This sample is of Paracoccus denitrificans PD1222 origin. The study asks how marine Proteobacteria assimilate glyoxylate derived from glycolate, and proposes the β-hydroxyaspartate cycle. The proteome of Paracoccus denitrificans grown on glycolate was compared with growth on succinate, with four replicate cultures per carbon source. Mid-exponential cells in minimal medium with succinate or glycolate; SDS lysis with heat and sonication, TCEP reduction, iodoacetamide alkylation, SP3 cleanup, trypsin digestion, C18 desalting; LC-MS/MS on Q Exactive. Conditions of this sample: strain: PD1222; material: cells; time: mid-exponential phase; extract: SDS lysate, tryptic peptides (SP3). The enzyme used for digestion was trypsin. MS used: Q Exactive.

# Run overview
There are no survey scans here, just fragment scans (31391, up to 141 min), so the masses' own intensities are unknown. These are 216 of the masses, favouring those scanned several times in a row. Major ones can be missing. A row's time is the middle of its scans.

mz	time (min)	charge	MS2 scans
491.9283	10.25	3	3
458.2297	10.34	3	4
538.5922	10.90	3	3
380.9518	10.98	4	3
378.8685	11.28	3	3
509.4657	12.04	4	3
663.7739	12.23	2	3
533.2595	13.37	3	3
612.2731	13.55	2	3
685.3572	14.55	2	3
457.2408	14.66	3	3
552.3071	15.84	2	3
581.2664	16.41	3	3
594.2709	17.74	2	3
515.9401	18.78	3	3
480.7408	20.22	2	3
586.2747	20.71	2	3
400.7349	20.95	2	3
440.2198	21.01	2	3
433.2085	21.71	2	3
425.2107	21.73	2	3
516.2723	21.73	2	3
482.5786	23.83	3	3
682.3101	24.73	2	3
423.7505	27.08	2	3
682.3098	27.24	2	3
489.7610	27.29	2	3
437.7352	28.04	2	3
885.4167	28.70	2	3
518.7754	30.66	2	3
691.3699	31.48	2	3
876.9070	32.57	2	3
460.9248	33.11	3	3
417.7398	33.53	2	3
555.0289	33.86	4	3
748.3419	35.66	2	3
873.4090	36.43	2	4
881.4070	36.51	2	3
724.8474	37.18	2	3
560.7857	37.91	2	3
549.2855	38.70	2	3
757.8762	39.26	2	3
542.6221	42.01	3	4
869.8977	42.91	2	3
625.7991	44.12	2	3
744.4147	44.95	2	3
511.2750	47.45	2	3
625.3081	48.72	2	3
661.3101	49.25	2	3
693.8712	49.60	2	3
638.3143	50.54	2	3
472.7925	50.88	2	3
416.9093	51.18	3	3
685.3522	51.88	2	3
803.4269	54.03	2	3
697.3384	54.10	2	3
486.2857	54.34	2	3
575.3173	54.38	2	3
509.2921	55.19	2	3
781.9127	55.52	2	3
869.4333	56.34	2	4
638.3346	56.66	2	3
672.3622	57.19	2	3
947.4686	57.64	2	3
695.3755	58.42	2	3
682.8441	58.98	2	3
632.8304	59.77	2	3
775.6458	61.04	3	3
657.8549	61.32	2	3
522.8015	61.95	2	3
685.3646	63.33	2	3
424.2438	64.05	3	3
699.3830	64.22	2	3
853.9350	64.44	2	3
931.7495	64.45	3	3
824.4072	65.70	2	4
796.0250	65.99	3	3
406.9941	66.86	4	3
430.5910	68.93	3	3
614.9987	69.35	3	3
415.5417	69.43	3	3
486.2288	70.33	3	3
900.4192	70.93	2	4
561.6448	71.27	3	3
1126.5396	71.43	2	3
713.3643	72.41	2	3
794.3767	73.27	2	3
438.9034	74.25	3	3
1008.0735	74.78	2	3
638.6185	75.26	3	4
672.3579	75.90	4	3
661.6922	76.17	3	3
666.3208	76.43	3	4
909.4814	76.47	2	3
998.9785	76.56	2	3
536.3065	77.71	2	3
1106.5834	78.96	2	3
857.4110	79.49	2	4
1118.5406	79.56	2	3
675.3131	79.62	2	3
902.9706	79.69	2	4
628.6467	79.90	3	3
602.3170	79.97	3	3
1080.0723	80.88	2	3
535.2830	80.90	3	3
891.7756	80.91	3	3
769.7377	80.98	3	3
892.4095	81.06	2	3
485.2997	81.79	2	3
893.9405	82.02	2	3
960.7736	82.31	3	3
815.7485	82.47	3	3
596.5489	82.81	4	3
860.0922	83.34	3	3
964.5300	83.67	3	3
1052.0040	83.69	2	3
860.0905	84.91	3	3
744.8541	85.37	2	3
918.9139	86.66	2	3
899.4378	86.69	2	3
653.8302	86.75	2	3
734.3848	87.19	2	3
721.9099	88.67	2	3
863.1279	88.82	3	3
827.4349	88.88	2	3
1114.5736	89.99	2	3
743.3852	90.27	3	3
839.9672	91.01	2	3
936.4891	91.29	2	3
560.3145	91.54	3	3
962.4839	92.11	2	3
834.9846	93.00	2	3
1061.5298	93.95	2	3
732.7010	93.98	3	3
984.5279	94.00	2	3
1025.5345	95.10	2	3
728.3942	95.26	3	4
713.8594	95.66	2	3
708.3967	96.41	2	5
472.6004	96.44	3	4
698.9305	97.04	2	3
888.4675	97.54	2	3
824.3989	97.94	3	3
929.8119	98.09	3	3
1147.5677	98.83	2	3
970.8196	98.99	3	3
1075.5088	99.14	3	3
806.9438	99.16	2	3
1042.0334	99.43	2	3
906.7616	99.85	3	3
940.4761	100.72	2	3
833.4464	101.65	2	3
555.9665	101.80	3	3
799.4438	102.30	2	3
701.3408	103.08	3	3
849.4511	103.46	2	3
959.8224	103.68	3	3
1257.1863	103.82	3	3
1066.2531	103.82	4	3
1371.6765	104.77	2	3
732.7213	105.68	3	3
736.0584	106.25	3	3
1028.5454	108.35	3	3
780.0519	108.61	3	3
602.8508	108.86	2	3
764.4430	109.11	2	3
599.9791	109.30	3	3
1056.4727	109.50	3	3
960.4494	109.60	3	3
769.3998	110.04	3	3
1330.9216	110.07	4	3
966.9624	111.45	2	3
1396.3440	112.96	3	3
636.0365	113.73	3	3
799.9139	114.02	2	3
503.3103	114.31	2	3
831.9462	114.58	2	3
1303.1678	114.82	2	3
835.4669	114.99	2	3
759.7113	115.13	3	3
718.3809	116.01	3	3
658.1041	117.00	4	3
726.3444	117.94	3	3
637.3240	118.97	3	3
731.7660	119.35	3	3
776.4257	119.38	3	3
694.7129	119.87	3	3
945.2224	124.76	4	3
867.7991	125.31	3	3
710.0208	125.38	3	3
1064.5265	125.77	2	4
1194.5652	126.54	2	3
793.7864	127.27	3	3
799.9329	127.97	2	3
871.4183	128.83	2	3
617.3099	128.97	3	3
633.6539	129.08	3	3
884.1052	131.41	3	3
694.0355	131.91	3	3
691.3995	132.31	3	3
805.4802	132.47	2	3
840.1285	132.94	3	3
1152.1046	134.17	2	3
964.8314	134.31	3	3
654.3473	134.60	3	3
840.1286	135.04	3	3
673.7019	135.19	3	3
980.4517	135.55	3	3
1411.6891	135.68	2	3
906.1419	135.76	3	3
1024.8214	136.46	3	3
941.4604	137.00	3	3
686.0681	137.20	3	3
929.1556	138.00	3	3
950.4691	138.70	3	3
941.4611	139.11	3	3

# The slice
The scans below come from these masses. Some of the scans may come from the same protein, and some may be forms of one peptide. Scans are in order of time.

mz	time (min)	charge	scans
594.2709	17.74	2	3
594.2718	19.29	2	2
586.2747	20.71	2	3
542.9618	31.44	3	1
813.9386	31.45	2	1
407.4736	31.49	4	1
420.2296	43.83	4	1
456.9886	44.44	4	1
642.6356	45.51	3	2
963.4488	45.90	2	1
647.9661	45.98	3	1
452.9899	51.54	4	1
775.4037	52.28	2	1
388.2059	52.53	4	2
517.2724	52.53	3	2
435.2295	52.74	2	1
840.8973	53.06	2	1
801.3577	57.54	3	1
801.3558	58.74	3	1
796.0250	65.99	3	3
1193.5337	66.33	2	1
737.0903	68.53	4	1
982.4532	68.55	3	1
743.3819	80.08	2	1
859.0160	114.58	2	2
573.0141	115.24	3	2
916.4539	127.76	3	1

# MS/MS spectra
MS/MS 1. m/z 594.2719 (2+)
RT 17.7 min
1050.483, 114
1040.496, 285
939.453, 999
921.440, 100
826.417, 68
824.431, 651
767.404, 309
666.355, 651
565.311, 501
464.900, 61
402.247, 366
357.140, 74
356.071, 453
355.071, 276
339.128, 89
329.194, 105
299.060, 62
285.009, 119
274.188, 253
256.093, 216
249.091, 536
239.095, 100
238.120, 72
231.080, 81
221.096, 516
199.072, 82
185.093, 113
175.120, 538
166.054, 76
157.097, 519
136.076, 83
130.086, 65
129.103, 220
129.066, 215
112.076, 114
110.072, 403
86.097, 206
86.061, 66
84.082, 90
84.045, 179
Fragment matches:
175.120: y1
274.188: y2
402.247: y3
565.311: y4
666.355: y5
767.404: y6
824.431: y7
939.453: y8
1040.496: y9
249.091: b2
921.440: y8-H2O
185.093: b2-CH4SO
231.080: b2-H2O
357.140: b4-CH4SO
221.096: a2
84.045: imm. Q-NH3
136.076: imm. Y
Call: M(ox)TDGTTYQVR
How sure: 0.99
Source protein: Large ribosomal subunit protein bL31 (rpmE, A1B8V7)

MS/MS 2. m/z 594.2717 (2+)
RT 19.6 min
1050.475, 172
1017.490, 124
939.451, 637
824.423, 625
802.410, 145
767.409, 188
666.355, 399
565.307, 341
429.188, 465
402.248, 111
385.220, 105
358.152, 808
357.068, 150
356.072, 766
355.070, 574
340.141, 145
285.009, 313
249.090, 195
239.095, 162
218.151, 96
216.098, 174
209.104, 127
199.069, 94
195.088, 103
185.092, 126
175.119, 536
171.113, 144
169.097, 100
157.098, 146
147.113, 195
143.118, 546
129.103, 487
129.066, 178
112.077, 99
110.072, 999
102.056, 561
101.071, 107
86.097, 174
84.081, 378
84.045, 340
The same precursor as scan 1, but 2 min later. Recurring here: scan 1's b2, y1, y3, y4, y5, y6, y7 and y8.
Fragment matches:
175.119: y1
402.248: y3
565.307: y4
666.355: y5
767.409: y6
824.423: y7
939.451: y8
249.090: b2
385.220: y3-NH3
185.092: b2-CH4SO
84.045: imm. Q-NH3
101.071: imm. Q
Call: M(ox)TDGTTYQVR
How sure: 0.99
Source protein: Large ribosomal subunit protein bL31 (rpmE, A1B8V7)

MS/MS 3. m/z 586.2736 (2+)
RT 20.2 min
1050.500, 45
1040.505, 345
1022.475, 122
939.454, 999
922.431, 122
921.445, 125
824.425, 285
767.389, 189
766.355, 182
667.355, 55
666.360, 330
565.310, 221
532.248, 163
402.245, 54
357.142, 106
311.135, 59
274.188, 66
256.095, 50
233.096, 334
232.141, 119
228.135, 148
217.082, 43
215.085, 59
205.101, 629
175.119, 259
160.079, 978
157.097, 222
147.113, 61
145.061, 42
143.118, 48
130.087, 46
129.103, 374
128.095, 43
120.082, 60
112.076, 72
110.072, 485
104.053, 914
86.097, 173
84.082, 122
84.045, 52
Against scan 2, this peptide measures about 16.00 Da lighter. Shared peaks include that scan's y1, y3, y4, y5, y7 and y8. Shifted by that mass: scan 2's b2 to 233.096.
Fragment matches:
175.119: y1
274.188: y2
402.245: y3
565.310: y4
666.360: y5
824.425: y7
939.454: y8
1040.505: y9
233.096: b2
921.445: y8-H2O
922.431: y8-NH3
215.085: b2-H2O
205.101: a2
217.082: int TD
228.135: int QV
84.045: imm. Q-NH3
104.053: imm. M
Call: MTDGTTYQVR
How sure: 0.99
Source protein: Large ribosomal subunit protein bL31 (rpmE, A1B8V7)

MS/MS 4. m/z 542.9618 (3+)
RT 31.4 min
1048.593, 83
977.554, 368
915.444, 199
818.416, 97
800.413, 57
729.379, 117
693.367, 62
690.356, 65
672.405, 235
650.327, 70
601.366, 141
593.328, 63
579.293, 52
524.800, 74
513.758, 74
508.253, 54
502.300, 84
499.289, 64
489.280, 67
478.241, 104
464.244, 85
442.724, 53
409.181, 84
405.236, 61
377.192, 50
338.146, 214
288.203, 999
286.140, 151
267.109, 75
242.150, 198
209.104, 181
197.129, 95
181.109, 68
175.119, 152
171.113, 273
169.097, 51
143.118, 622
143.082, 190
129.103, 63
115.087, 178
Fragment matches:
175.119: y1
288.203: y2
502.300: y4
601.366: y5
672.405: y6
405.236: y7++
977.554: y9
489.280: y9++
1048.593: y10
524.800: y10++
593.328: y11++
693.367: y13++
143.082: b2
242.150: b3
579.293: b6
650.327: b7
818.416: b9
478.241: b10++
513.758: b11++
800.413: b9-H2O
115.087: a2
143.118: int AV-CO
169.097: int AP
171.113: int AV
181.109: int HA-CO
209.104: int HA
267.109: int EH
338.146: int AEH
377.192: int HAPA
409.181: int AEHA
Call: AAVAEHAPAHAVVDLR
How sure: 0.99
Source protein: Photosynthetic apparatus regulatory protein RegA (Pden_2781, A1B5S1)

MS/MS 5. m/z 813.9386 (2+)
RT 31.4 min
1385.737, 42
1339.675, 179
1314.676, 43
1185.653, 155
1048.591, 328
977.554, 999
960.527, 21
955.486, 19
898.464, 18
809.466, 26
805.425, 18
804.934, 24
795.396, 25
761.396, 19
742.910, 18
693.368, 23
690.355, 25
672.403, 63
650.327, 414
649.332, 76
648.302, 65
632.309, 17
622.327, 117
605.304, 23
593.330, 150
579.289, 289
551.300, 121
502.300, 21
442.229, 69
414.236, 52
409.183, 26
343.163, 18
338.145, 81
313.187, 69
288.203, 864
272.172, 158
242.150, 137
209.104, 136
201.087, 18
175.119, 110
The same neutral mass as scan 4, at another charge and at about the same time. Shared peaks include scan 4's y1, y2, y4, y6, y9, y10, y11++ and y13++.
Fragment matches:
175.119: y1
288.203: y2
502.300: y4
672.403: y6
809.466: y7
977.554: y9
1048.591: y10
1185.653: y11
593.330: y11++
1385.737: y13
693.368: y13++
742.910: y14++
242.150: b3
313.187: b4
442.229: b5
579.289: b6
650.327: b7
1339.675: b14
960.527: y9-NH3
649.332: y12-NH3++
632.309: b7-H2O
414.236: a5
622.327: a7
804.934: parent-H2O++
805.425: parent-NH3++
201.087: int AE
209.104: int HA
338.145: int AEH
409.183: int AEHA
Call: AAVAEHAPAHAVVDLR
How sure: 0.99
Source protein: Photosynthetic apparatus regulatory protein RegA (Pden_2781, A1B5S1)

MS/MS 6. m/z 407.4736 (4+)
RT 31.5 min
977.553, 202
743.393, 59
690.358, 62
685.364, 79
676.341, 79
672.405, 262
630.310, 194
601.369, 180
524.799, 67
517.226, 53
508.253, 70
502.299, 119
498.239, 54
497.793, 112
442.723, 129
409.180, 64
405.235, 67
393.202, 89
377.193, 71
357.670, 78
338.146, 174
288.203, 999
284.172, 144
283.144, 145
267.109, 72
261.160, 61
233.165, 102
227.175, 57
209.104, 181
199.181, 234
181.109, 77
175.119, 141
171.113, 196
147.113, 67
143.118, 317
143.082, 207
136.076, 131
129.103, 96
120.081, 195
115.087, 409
Same neutral mass as scan 4, at another charge and at about the same time. The peaks in common include that scan's y1, y2, y4, y5, y6, y7++, y9 and y10++.
Fragment matches:
175.119: y1
288.203: y2
502.299: y4
601.369: y5
672.405: y6
405.235: y7++
977.553: y9
524.799: y10++
143.082: b2
115.087: a2
143.118: int AV-CO
171.113: int AV
181.109: int HA-CO
209.104: int HA
267.109: int EH
338.146: int AEH
377.193: int HAPA
409.180: int AEHA
Call: AAVAEHAPAHAVVDLR
How sure: 0.99
Source protein: Photosynthetic apparatus regulatory protein RegA (Pden_2781, A1B5S1)

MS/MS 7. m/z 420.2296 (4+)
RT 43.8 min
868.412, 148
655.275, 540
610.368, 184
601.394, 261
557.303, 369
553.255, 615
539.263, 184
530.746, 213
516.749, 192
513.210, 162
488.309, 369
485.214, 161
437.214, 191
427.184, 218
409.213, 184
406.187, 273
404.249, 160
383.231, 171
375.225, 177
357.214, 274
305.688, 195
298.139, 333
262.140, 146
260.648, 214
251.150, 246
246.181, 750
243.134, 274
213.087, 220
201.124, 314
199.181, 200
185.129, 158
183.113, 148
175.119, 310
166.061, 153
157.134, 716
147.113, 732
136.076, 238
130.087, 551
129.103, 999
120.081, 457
Fragment matches:
147.113: y1
246.181: y2
375.225: y3
488.309: y4
601.394: y5
557.303: y9++
539.263: b9++
129.103: y1-H2O
130.087: y1-NH3
357.214: y3-H2O
183.113: b2-NH3
298.139: b3-NH3
530.746: b9-NH3++
437.214: int ADIH
513.210: int HPDY
136.076: imm. Y
Call: KADIHPDYHLIEVK
How sure: 0.90
Source protein: Large ribosomal subunit protein bL31 (rpmE, A1B8V7)

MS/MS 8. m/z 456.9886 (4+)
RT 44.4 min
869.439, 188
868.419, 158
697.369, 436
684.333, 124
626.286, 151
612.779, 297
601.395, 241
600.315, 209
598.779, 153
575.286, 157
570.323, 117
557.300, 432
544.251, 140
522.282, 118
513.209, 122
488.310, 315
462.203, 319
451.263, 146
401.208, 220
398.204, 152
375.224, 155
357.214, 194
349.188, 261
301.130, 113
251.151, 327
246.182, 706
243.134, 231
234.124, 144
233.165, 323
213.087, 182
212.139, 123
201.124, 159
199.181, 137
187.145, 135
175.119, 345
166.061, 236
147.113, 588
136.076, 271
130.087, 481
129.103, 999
Compared with scan 7, the neutral mass is about 147.04 Da heavier. Shared peaks include that scan's y1, y2, y3, y4, y5 and y9++. Moved by the same mass, divided by the ion's charge: scan 7's b9++ to 612.779 (b10++ here).
Fragment matches:
147.113: y1
246.182: y2
375.224: y3
488.310: y4
601.395: y5
451.263: y7++
557.300: y9++
462.203: b4
575.286: b5
544.251: b9++
612.779: b10++
129.103: y1-H2O
130.087: y1-NH3
357.214: y3-H2O
212.139: b2-CH4SO
398.204: b4-CH4SO
213.087: int PD
243.134: int IE
251.151: int IH
301.130: int YH
513.209: int HPDY
136.076: imm. Y
Call: M(ox)KADIHPDYHLIEVK
How sure: 0.99
Source protein: Large ribosomal subunit protein bL31 (rpmE, A1B8V7)

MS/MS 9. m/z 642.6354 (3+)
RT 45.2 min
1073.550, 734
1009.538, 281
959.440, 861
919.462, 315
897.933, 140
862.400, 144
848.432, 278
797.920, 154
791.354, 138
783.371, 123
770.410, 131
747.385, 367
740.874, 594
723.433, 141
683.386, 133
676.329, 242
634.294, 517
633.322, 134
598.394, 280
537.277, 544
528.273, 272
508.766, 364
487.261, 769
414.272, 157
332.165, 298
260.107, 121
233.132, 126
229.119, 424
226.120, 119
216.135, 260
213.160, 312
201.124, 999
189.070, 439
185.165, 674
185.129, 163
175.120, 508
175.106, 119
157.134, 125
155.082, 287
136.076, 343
Fragment matches:
175.120: y1
676.329: y6
791.354: y7
862.400: y8
959.440: y9
783.371: y14++
897.933: y17++
189.070: b2
260.107: b3
136.076: imm. Y
Call: MGATDYLSKPADADDVTR
How sure: 0.99
Source protein: Photosynthetic apparatus regulatory protein RegA (Pden_2781, A1B5S1)

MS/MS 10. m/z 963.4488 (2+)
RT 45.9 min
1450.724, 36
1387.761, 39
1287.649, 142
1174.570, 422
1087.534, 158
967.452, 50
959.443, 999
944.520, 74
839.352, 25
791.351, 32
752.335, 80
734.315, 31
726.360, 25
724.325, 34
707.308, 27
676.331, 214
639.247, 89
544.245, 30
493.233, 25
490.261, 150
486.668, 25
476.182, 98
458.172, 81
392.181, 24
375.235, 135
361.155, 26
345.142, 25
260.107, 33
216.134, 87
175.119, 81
Same neutral mass as scan 9, at another charge. Recurring here: that scan's b3, y1, y6, y7 and y9.
Fragment matches:
175.119: y1
375.235: y3
490.261: y4
676.331: y6
791.351: y7
959.443: y9
1087.534: y10
1174.570: y11
1287.649: y12
1450.724: y13
260.107: b3
361.155: b4
476.182: b5
639.247: b6
752.335: b7
839.352: b8
967.452: b9
458.172: b5-H2O
734.315: b7-H2O
216.134: int SK
345.142: int GATD
392.181: int DYL
493.233: int TDYL
Call: MGATDYLSKPADADDVTR
How sure: 0.99
Source protein: Photosynthetic apparatus regulatory protein RegA (Pden_2781, A1B5S1)

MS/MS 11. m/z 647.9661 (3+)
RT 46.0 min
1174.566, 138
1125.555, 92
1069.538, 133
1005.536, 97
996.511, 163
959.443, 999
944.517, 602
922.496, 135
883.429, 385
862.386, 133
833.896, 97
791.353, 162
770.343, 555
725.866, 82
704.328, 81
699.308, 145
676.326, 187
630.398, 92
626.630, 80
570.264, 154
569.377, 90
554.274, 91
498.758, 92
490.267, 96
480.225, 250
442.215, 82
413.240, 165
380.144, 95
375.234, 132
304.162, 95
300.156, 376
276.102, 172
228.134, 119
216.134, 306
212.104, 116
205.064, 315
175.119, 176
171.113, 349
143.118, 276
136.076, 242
Relative to scan 9, the neutral mass is about 15.99 Da heavier. Recurring here: that scan's y1, y6, y7, y8 and y9. Shifted by that mass: scan 9's b2 to 205.064, b3 to 276.102.
Fragment matches:
175.119: y1
375.234: y3
490.267: y4
676.326: y6
791.353: y7
862.386: y8
959.443: y9
480.225: y9++
1174.566: y11
725.866: y13++
833.896: y15++
205.064: b2
276.102: b3
1069.538: y10-H2O
212.104: b3-CH4SO
704.328: b7-CH4SO
626.630: parent-CH4SO+++
216.134: int SK
380.144: int TDY
136.076: imm. Y
Call: M(ox)GATDYLSKPADADDVTR
How sure: 0.99
Source protein: Photosynthetic apparatus regulatory protein RegA (Pden_2781, A1B5S1)

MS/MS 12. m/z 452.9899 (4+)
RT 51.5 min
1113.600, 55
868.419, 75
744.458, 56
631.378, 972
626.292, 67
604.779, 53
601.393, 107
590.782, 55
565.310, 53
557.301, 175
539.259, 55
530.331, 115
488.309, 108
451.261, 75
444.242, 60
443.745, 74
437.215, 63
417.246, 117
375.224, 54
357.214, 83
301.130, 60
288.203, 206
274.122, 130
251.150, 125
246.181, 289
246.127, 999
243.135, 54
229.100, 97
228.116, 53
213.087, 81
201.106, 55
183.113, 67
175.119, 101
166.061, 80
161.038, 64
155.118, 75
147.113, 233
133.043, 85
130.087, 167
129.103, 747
Compared with scan 8, the neutral mass is about 15.99 Da lighter. Recurring here: scan 8's y1, y2, y3, y4, y5, y7++ and y9++. Shifted by that mass, divided by the ion's charge: scan 8's b10++ to 604.779.
Fragment matches:
147.113: y1
246.181: y2
375.224: y3
488.309: y4
601.393: y5
451.261: y7++
1113.600: y9
557.301: y9++
604.779: b10++
129.103: y1-H2O
130.087: y1-NH3
357.214: y3-H2O
437.215: int ADIH
626.292: int PDYHL
Call: MKADIHPDYHLIEVK
How sure: 0.99
Source protein: Large ribosomal subunit protein bL31 (rpmE, A1B8V7)
Apparently also in the isolation window: C(cam)ITIEIR (2+, m/z 452.75): y1 175.119, b2 274.122, y2 288.203, y3 417.246, y4 530.331, y5 631.378, y6 744.458

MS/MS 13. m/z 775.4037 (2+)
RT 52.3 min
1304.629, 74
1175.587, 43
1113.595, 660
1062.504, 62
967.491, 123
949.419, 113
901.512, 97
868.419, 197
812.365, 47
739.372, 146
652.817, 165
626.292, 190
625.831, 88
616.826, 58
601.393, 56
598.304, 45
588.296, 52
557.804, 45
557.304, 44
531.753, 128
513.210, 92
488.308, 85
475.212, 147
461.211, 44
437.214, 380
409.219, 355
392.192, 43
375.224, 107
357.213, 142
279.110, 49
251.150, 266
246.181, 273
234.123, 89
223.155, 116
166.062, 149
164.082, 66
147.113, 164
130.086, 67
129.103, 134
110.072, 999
Against scan 7, this peptide measures about 128.10 Da lighter. Shared peaks include that scan's y1, y2, y3, y4, y5 and y9++. Moved by the same mass, divided by the ion's charge: that scan's b9++ to 475.212 (b8++ here).
Fragment matches:
147.113: y1
246.181: y2
375.224: y3
488.308: y4
601.393: y5
901.512: y7
1113.595: y9
557.304: y9++
625.831: y10++
437.214: b4
812.365: b7
949.419: b8
475.212: b8++
1062.504: b9
531.753: b9++
1175.587: b10
588.296: b10++
1304.629: b11
652.817: b11++
129.103: y1-H2O
130.086: y1-NH3
357.213: y3-H2O
616.826: y10-H2O++
409.219: a4
223.155: int IH-CO
251.150: int IH
513.210: int HPDY
626.292: int PDYHL
110.072: imm. H
557.804: y9++ isotope
Call: ADIHPDYHLIEVK
How sure: 0.99
Source protein: Large ribosomal subunit protein bL31 (rpmE, A1B8V7)

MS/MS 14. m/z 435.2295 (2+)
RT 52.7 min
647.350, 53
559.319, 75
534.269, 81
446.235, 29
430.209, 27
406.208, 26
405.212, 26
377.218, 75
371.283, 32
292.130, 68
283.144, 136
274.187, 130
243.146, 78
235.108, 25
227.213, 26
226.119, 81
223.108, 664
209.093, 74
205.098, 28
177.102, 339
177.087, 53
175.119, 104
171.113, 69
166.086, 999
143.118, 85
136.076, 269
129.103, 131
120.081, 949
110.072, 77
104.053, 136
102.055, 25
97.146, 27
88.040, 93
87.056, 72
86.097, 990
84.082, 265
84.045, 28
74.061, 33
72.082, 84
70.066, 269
Fragment matches:
166.086: y1
223.108: y2
243.146: b2
406.208: b3
534.269: b5
647.350: b6
205.098: y2-H2O
226.119: b2-NH3
87.056: a1
143.118: int GL-CO
171.113: int GL
235.108: int YA
292.130: int YAG
405.212: int YAGL
84.082: imm. K-NH3
86.097: imm. L/I
120.081: imm. F
136.076: imm. Y
Call: NKYAGLGF
How sure: 0.99
Source protein: Large ribosomal subunit protein bL31 (rpmE, A1B8V7)

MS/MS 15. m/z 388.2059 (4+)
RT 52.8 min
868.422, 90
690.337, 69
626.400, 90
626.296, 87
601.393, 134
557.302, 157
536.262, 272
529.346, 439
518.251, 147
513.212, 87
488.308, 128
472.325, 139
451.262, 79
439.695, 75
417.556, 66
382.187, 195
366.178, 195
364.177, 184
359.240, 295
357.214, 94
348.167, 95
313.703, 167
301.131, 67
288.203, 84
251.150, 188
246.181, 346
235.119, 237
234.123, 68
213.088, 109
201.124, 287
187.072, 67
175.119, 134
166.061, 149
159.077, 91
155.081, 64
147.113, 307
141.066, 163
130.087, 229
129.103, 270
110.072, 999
Same neutral mass as scan 13, at another charge. Recurring here: that scan's y1, y2, y4, y5 and y9++.
Fragment matches:
147.113: y1
246.181: y2
488.308: y4
601.393: y5
451.262: y7++
557.302: y9++
417.556: y10+++
187.072: b2
129.103: y1-H2O
130.087: y1-NH3
357.214: y3-H2O
159.077: a2
366.178: int DIH
513.212: int HPDY
626.296: int PDYHL
110.072: imm. H
Call: ADIHPDYHLIEVK
How sure: 0.99
Source protein: Large ribosomal subunit protein bL31 (rpmE, A1B8V7)

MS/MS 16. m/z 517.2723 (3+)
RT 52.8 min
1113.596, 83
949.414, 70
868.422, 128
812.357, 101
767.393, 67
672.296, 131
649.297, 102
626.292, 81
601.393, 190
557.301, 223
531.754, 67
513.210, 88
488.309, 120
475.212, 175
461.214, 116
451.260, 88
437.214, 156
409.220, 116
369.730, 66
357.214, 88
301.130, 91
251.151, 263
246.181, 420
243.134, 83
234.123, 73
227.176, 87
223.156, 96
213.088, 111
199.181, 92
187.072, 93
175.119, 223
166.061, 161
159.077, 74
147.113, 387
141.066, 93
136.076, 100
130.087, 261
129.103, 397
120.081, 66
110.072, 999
Same neutral mass as scan 15, in a different charge state and at about the same time. Recurring here: that scan's b2, y1, y2, y4, y5, y7++ and y9++.
Fragment matches:
147.113: y1
246.181: y2
488.309: y4
601.393: y5
369.730: y6++
451.260: y7++
1113.596: y9
557.301: y9++
187.072: b2
437.214: b4
649.297: b6
812.357: b7
949.414: b8
475.212: b8++
531.754: b9++
129.103: y1-H2O
130.087: y1-NH3
357.214: y3-H2O
159.077: a2
409.220: a4
199.181: int LI-CO
213.088: int PD
223.156: int IH-CO
227.176: int LI
243.134: int IE
251.151: int IH
301.130: int YH
513.210: int HPDY
626.292: int PDYHL
110.072: imm. H
136.076: imm. Y
Call: ADIHPDYHLIEVK
How sure: 0.99
Source protein: Large ribosomal subunit protein bL31 (rpmE, A1B8V7)

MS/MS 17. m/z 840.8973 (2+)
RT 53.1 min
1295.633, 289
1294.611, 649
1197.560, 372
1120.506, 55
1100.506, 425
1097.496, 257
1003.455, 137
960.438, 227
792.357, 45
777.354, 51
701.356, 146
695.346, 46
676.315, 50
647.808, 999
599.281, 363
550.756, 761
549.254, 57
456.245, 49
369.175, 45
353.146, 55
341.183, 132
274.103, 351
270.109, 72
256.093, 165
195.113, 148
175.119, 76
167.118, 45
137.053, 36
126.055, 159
Fragment matches:
175.119: y1
676.315: y6
777.354: y7
1003.455: y9
1100.506: y10
550.756: y10++
1197.560: y11
599.281: y11++
1294.611: y12
647.808: y12++
274.103: b3
695.346: y13-H2O++
256.093: b3-H2O
369.175: b4-H2O
167.118: int PP-CO
195.113: int PP
Call: GDTLPPPPETPMSADR
How sure: 0.99
Source protein: Photosynthetic apparatus regulatory protein RegA (Pden_2781, A1B5S1)

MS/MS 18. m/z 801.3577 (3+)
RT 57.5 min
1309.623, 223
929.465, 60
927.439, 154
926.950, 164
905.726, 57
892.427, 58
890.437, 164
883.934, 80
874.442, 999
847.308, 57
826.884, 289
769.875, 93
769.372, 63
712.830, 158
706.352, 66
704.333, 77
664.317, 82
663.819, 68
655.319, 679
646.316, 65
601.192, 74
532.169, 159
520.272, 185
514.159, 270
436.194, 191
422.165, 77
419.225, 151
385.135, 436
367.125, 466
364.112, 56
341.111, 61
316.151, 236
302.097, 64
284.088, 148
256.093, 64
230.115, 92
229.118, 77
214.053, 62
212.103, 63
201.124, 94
Fragment matches:
419.225: y5
520.272: y6
706.352: y7
874.442: y9
1309.623: y13
655.319: y13++
712.830: y14++
769.372: y15++
826.884: y16++
926.950: y18++
302.097: b3
201.124: y2-NH3
646.316: y13-H2O++
284.088: b3-H2O
385.135: b4-H2O
532.169: b5-H2O
847.308: b8-H2O
212.103: int PN
229.118: int LD
316.151: int SLD
436.194: int PNSH
769.875: y15++ isotope
Call: EGDTM(ox)SLDIDPNSHPAWTGGSAK
How sure: 0.90
Source protein: Large ribosomal subunit protein bL31 (rpmE, A1B8V7)

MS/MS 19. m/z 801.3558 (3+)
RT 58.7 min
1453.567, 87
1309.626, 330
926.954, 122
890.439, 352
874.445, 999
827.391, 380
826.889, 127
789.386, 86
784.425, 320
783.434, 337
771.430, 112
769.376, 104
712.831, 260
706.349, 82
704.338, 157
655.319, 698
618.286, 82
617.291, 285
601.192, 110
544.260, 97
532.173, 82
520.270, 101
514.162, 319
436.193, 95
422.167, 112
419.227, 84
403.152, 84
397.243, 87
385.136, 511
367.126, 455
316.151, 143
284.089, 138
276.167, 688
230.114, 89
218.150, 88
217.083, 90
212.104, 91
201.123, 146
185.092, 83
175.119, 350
The same precursor as scan 18. Shared peaks include scan 18's y7, y9, y13, y13++, y14++, y15++, y16++ and y18++.
Fragment matches:
218.150: y2
419.227: y5
520.270: y6
706.349: y7
874.445: y9
1309.626: y13
655.319: y13++
712.831: y14++
769.376: y15++
826.889: y16++
926.954: y18++
403.152: b4
201.123: y2-NH3
284.089: b3-H2O
385.136: b4-H2O
532.173: b5-H2O
212.104: int PN
217.083: int DT
316.151: int SLD
436.193: int PNSH
Call: EGDTM(ox)SLDIDPNSHPAWTGGSAK
How sure: 0.99
Source protein: Large ribosomal subunit protein bL31 (rpmE, A1B8V7)

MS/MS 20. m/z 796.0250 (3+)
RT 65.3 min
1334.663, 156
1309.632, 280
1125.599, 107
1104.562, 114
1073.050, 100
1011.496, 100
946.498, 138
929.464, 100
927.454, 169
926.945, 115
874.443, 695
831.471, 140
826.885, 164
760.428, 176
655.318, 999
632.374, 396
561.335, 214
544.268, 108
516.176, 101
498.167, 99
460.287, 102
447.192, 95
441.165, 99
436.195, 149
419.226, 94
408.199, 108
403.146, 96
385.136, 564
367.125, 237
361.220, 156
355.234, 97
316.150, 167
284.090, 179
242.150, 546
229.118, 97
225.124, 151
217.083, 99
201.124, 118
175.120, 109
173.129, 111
Against scan 19, this peptide measures about 15.99 Da lighter. Shared peaks include that scan's b4, y5, y9, y13, y13++, y16++ and y18++.
Fragment matches:
419.226: y5
874.443: y9
1011.496: y10
1309.632: y13
655.318: y13++
826.885: y16++
926.945: y18++
403.146: b4
201.124: y2-NH3
284.090: b3-H2O
385.136: b4-H2O
516.176: b5-H2O
217.083: int DT
229.118: int LD
316.150: int SLD
436.195: int PNSH
447.192: int MSLD
927.454: y18++ isotope
Call: EGDTMSLDIDPNSHPAWTGGSAK
How sure: 0.90
Source protein: Large ribosomal subunit protein bL31 (rpmE, A1B8V7)
Apparently also in the isolation window: LQLYQVHAVTEGTDAQATVSVR (3+, m/z 796.08): y1 175.120, b2 242.150, b3 355.234, y3 361.220, y4 460.287, y5 561.335, y6 632.374, y7 760.428, y8 831.471, y9 946.498, y11 1104.562, y13 1334.663

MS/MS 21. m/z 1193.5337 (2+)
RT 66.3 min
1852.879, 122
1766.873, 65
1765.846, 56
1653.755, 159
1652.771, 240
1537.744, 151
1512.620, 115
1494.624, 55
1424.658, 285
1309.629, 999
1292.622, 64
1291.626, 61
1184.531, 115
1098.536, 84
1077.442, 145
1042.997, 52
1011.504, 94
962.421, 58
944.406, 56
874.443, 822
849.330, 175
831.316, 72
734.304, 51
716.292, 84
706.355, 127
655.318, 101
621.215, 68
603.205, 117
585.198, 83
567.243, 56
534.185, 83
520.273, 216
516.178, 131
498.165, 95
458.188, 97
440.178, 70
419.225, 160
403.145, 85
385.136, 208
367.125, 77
The same neutral mass as scan 20, in a different charge state. The peaks in common include that scan's b4, y5, y9, y10, y13 and y13++.
Fragment matches:
419.225: y5
520.273: y6
706.355: y7
874.443: y9
1011.504: y10
1098.536: y11
1309.629: y13
655.318: y13++
1424.658: y14
1537.744: y15
1652.771: y16
1765.846: y17
1852.879: y18
1042.997: y20++
403.145: b4
534.185: b5
621.215: b6
734.304: b7
849.330: b8
962.421: b9
1077.442: b10
1512.620: b14
1291.626: y13-H2O
385.136: b4-H2O
516.178: b5-H2O
603.205: b6-H2O
716.292: b7-H2O
831.316: b8-H2O
944.406: b9-H2O
1494.624: b14-H2O
1184.531: parent-H2O++
1292.622: y13-H2O isotope
Call: EGDTMSLDIDPNSHPAWTGGSAK
How sure: 0.99
Source protein: Large ribosomal subunit protein bL31 (rpmE, A1B8V7)

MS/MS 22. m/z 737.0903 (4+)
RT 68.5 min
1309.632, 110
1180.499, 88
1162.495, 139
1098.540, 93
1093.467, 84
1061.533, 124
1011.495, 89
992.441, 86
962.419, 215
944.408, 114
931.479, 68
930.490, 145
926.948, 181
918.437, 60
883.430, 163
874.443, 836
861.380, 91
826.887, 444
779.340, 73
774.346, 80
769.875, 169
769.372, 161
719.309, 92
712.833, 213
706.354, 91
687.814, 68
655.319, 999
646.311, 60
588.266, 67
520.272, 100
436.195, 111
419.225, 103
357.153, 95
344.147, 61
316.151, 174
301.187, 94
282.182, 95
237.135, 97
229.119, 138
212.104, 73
Compared with scan 20, this peptide measures about 559.28 Da heavier. The peaks in common include scan 20's y5, y9, y10, y13, y13++, y16++ and y18++. Shifted by that mass: scan 20's b4 to 962.419 (b9 here).
Fragment matches:
419.225: y5
520.272: y6
706.354: y7
874.443: y9
1011.495: y10
1098.540: y11
1309.632: y13
655.319: y13++
712.833: y14++
769.372: y15++
826.887: y16++
883.430: y17++
926.948: y18++
861.380: b8
962.419: b9
1093.467: b10
1180.499: b11
646.311: y13-H2O++
918.437: y18-NH3++
357.153: b3-H2O
944.408: b9-H2O
1162.495: b11-H2O
212.104: int PN
229.119: int LD
316.151: int SLD
344.147: int DID
436.195: int PNSH
769.875: y15++ isotope
Call: STWGKEGDTMSLDIDPNSHPAWTGGSAK
How sure: 0.99
Source protein: Large ribosomal subunit protein bL31 (rpmE, A1B8V7)

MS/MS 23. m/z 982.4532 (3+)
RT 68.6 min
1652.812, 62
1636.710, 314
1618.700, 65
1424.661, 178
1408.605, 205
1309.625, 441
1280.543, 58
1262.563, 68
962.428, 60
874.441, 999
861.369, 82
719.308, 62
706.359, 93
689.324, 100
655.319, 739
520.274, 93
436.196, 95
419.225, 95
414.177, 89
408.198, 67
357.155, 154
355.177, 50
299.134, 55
The same neutral mass as scan 22, at another charge and at about the same time. The peaks in common include that scan's b8, b9, y5, y6, y7, y9, y13 and y13++.
Fragment matches:
419.225: y5
520.274: y6
706.359: y7
874.441: y9
1309.625: y13
655.319: y13++
1424.661: y14
689.324: b6
861.369: b8
962.428: b9
1408.605: b13
1636.710: b15
357.155: b3-H2O
414.177: b4-H2O
1618.700: b15-H2O
299.134: int PNS
355.177: int PAW
436.196: int PNSH
Call: STWGKEGDTMSLDIDPNSHPAWTGGSAK
How sure: 0.90
Source protein: Large ribosomal subunit protein bL31 (rpmE, A1B8V7)

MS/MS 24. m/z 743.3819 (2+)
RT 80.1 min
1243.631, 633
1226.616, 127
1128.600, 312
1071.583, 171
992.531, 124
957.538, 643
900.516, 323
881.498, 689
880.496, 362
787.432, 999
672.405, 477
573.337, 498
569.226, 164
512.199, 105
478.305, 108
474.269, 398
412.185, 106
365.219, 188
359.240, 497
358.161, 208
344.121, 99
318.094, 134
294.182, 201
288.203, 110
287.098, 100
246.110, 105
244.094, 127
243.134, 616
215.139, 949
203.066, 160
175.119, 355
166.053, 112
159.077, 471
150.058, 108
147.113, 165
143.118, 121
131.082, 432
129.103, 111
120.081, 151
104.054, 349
Fragment matches:
175.119: y1
288.203: y2
359.240: y3
474.269: y4
573.337: y5
672.405: y6
787.432: y7
900.516: y8
957.538: y9
1071.583: y10
1128.600: y11
1243.631: y12
243.134: b2
358.161: b3
512.199: b5-NH3
569.226: b6-NH3
215.139: a2
287.098: int DGN
344.121: int DGNG
Call: LEDGNGLDVVDALR
How sure: 0.99
Source protein: Photosynthetic apparatus regulatory protein RegA (Pden_2781, A1B5S1)
Apparently also in the isolation window: SASDDQPFSALAFK (2+, m/z 742.36): y1 147.113, b2 159.077, b3 246.110, y2 294.182, y3 365.219, y4 478.305, y8 880.496

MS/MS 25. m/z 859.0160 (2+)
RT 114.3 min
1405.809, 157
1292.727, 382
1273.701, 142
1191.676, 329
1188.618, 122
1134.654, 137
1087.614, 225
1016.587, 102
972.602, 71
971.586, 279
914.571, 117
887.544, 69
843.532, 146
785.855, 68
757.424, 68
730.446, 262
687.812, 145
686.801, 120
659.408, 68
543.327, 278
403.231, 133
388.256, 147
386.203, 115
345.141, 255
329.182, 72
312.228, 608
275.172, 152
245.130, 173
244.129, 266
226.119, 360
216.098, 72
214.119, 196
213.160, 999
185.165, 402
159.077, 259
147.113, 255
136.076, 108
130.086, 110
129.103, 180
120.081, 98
Fragment matches:
147.113: y1
388.256: y4
659.408: y7
730.446: y8
843.532: y9
914.571: y10
971.586: y11
1134.654: y12
1191.676: y13
1292.727: y14
1405.809: y15
213.160: b2
312.228: b3
129.103: y1-H2O
130.086: y1-NH3
185.165: a2
226.119: int ATA-H2O
244.129: int ATA
136.076: imm. Y
Call: IVVLTGYGAIATAVAAVK
How sure: 0.99
Source protein: Photosynthetic apparatus regulatory protein RegA (Pden_2781, A1B5S1)
Apparently also in the isolation window: SAADVNAAEAAMLAGLLK (2+, m/z 858.45): b2 159.077, b4 345.141, y9 887.544, y10 1016.587, y11 1087.614

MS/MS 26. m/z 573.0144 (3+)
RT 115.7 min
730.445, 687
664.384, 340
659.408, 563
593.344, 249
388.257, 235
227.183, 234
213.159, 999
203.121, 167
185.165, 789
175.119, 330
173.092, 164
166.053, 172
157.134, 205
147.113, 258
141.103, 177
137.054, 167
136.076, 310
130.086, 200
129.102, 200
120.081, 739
The same neutral mass as scan 25, in a different charge state. The peaks in common include that scan's b2, y1, y4, y7 and y8.
Fragment matches:
147.113: y1
388.257: y4
659.408: y7
730.445: y8
213.159: b2
129.102: y1-H2O
130.086: y1-NH3
185.165: a2
173.092: int AT
136.076: imm. Y
Call: IVVLTGYGAIATAVAAVK
How sure: 0.90
Source protein: Photosynthetic apparatus regulatory protein RegA (Pden_2781, A1B5S1)

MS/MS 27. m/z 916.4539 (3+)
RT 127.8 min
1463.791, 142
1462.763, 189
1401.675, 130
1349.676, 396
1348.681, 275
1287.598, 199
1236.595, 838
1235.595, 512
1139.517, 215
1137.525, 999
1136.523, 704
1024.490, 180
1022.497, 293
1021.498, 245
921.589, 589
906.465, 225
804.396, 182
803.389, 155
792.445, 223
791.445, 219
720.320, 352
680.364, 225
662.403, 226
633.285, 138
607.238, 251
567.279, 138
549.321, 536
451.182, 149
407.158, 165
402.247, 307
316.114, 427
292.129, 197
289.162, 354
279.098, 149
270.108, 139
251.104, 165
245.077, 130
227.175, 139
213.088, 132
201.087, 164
Fragment matches:
289.162: y2
402.247: y3
549.321: y4
662.403: y5
791.445: y6
906.465: y7
1021.498: y8
1136.523: y9
1235.595: y10
1348.681: y11
201.087: b2
316.114: b3
607.238: b5
720.320: b6
213.088: int PD
227.175: int LL
245.077: int ED
251.104: int DY-CO
270.108: int GPD
279.098: int DY
292.129: int YQ
407.158: int DYQ
792.445: y6 isotope
1022.497: y8 isotope
1349.676: y11 isotope
Call: AEDYQIGPDPSLLLVDDDEIFLNR
How sure: 0.99
Source protein: Photosynthetic apparatus regulatory protein RegA (Pden_2781, A1B5S1)

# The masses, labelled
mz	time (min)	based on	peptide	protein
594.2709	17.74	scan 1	M(ox)TDGTTYQVR	rpmE
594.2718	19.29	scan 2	M(ox)TDGTTYQVR	rpmE
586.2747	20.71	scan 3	MTDGTTYQVR	rpmE
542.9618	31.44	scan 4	AAVAEHAPAHAVVDLR	Photosynthetic apparatus regulatory protein RegA (A1B5S1)
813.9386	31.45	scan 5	AAVAEHAPAHAVVDLR	Photosynthetic apparatus regulatory protein RegA (A1B5S1)
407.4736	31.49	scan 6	AAVAEHAPAHAVVDLR	Photosynthetic apparatus regulatory protein RegA (A1B5S1)
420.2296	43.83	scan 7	KADIHPDYHLIEVK	rpmE
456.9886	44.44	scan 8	M(ox)KADIHPDYHLIEVK	rpmE
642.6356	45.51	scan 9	MGATDYLSKPADADDVTR	Photosynthetic apparatus regulatory protein RegA (A1B5S1)
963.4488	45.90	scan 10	MGATDYLSKPADADDVTR	Photosynthetic apparatus regulatory protein RegA (A1B5S1)
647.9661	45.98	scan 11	M(ox)GATDYLSKPADADDVTR	Photosynthetic apparatus regulatory protein RegA (A1B5S1)
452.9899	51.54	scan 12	MKADIHPDYHLIEVK	rpmE
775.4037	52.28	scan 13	ADIHPDYHLIEVK	rpmE
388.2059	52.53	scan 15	ADIHPDYHLIEVK	rpmE
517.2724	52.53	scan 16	ADIHPDYHLIEVK	rpmE
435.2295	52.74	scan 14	NKYAGLGF	rpmE
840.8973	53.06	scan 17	GDTLPPPPETPMSADR	Photosynthetic apparatus regulatory protein RegA (A1B5S1)
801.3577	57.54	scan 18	EGDTM(ox)SLDIDPNSHPAWTGGSAK	rpmE
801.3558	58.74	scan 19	EGDTM(ox)SLDIDPNSHPAWTGGSAK	rpmE
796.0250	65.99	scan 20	EGDTMSLDIDPNSHPAWTGGSAK	rpmE
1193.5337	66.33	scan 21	EGDTMSLDIDPNSHPAWTGGSAK	rpmE
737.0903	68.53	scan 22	STWGKEGDTMSLDIDPNSHPAWTGGSAK	rpmE
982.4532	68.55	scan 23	STWGKEGDTMSLDIDPNSHPAWTGGSAK	rpmE
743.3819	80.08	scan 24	LEDGNGLDVVDALR	Photosynthetic apparatus regulatory protein RegA (A1B5S1)
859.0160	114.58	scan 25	IVVLTGYGAIATAVAAVK	Photosynthetic apparatus regulatory protein RegA (A1B5S1)
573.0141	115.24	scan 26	IVVLTGYGAIATAVAAVK	Photosynthetic apparatus regulatory protein RegA (A1B5S1)
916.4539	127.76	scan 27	AEDYQIGPDPSLLLVDDDEIFLNR	Photosynthetic apparatus regulatory protein RegA (A1B5S1)

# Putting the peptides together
- Scans 1, 2, 3, 7, 8, 12, 13, 14, 15, 16, 18, 19, 20, 21, 22 and 23: 7 peptides of Large ribosomal subunit protein bL31 (rpmE, A1B8V7). These scans cover residues 1-53 and 66-73 of its 73 residues.
- Scans 4, 5, 6, 9, 10, 11, 17, 24, 25, 26 and 27: 6 peptides of Photosynthetic apparatus regulatory protein RegA (Pden_2781, A1B5S1). These scans cover residues 2-25, 48-77, 85-120 and 126-141 of its 182 residues.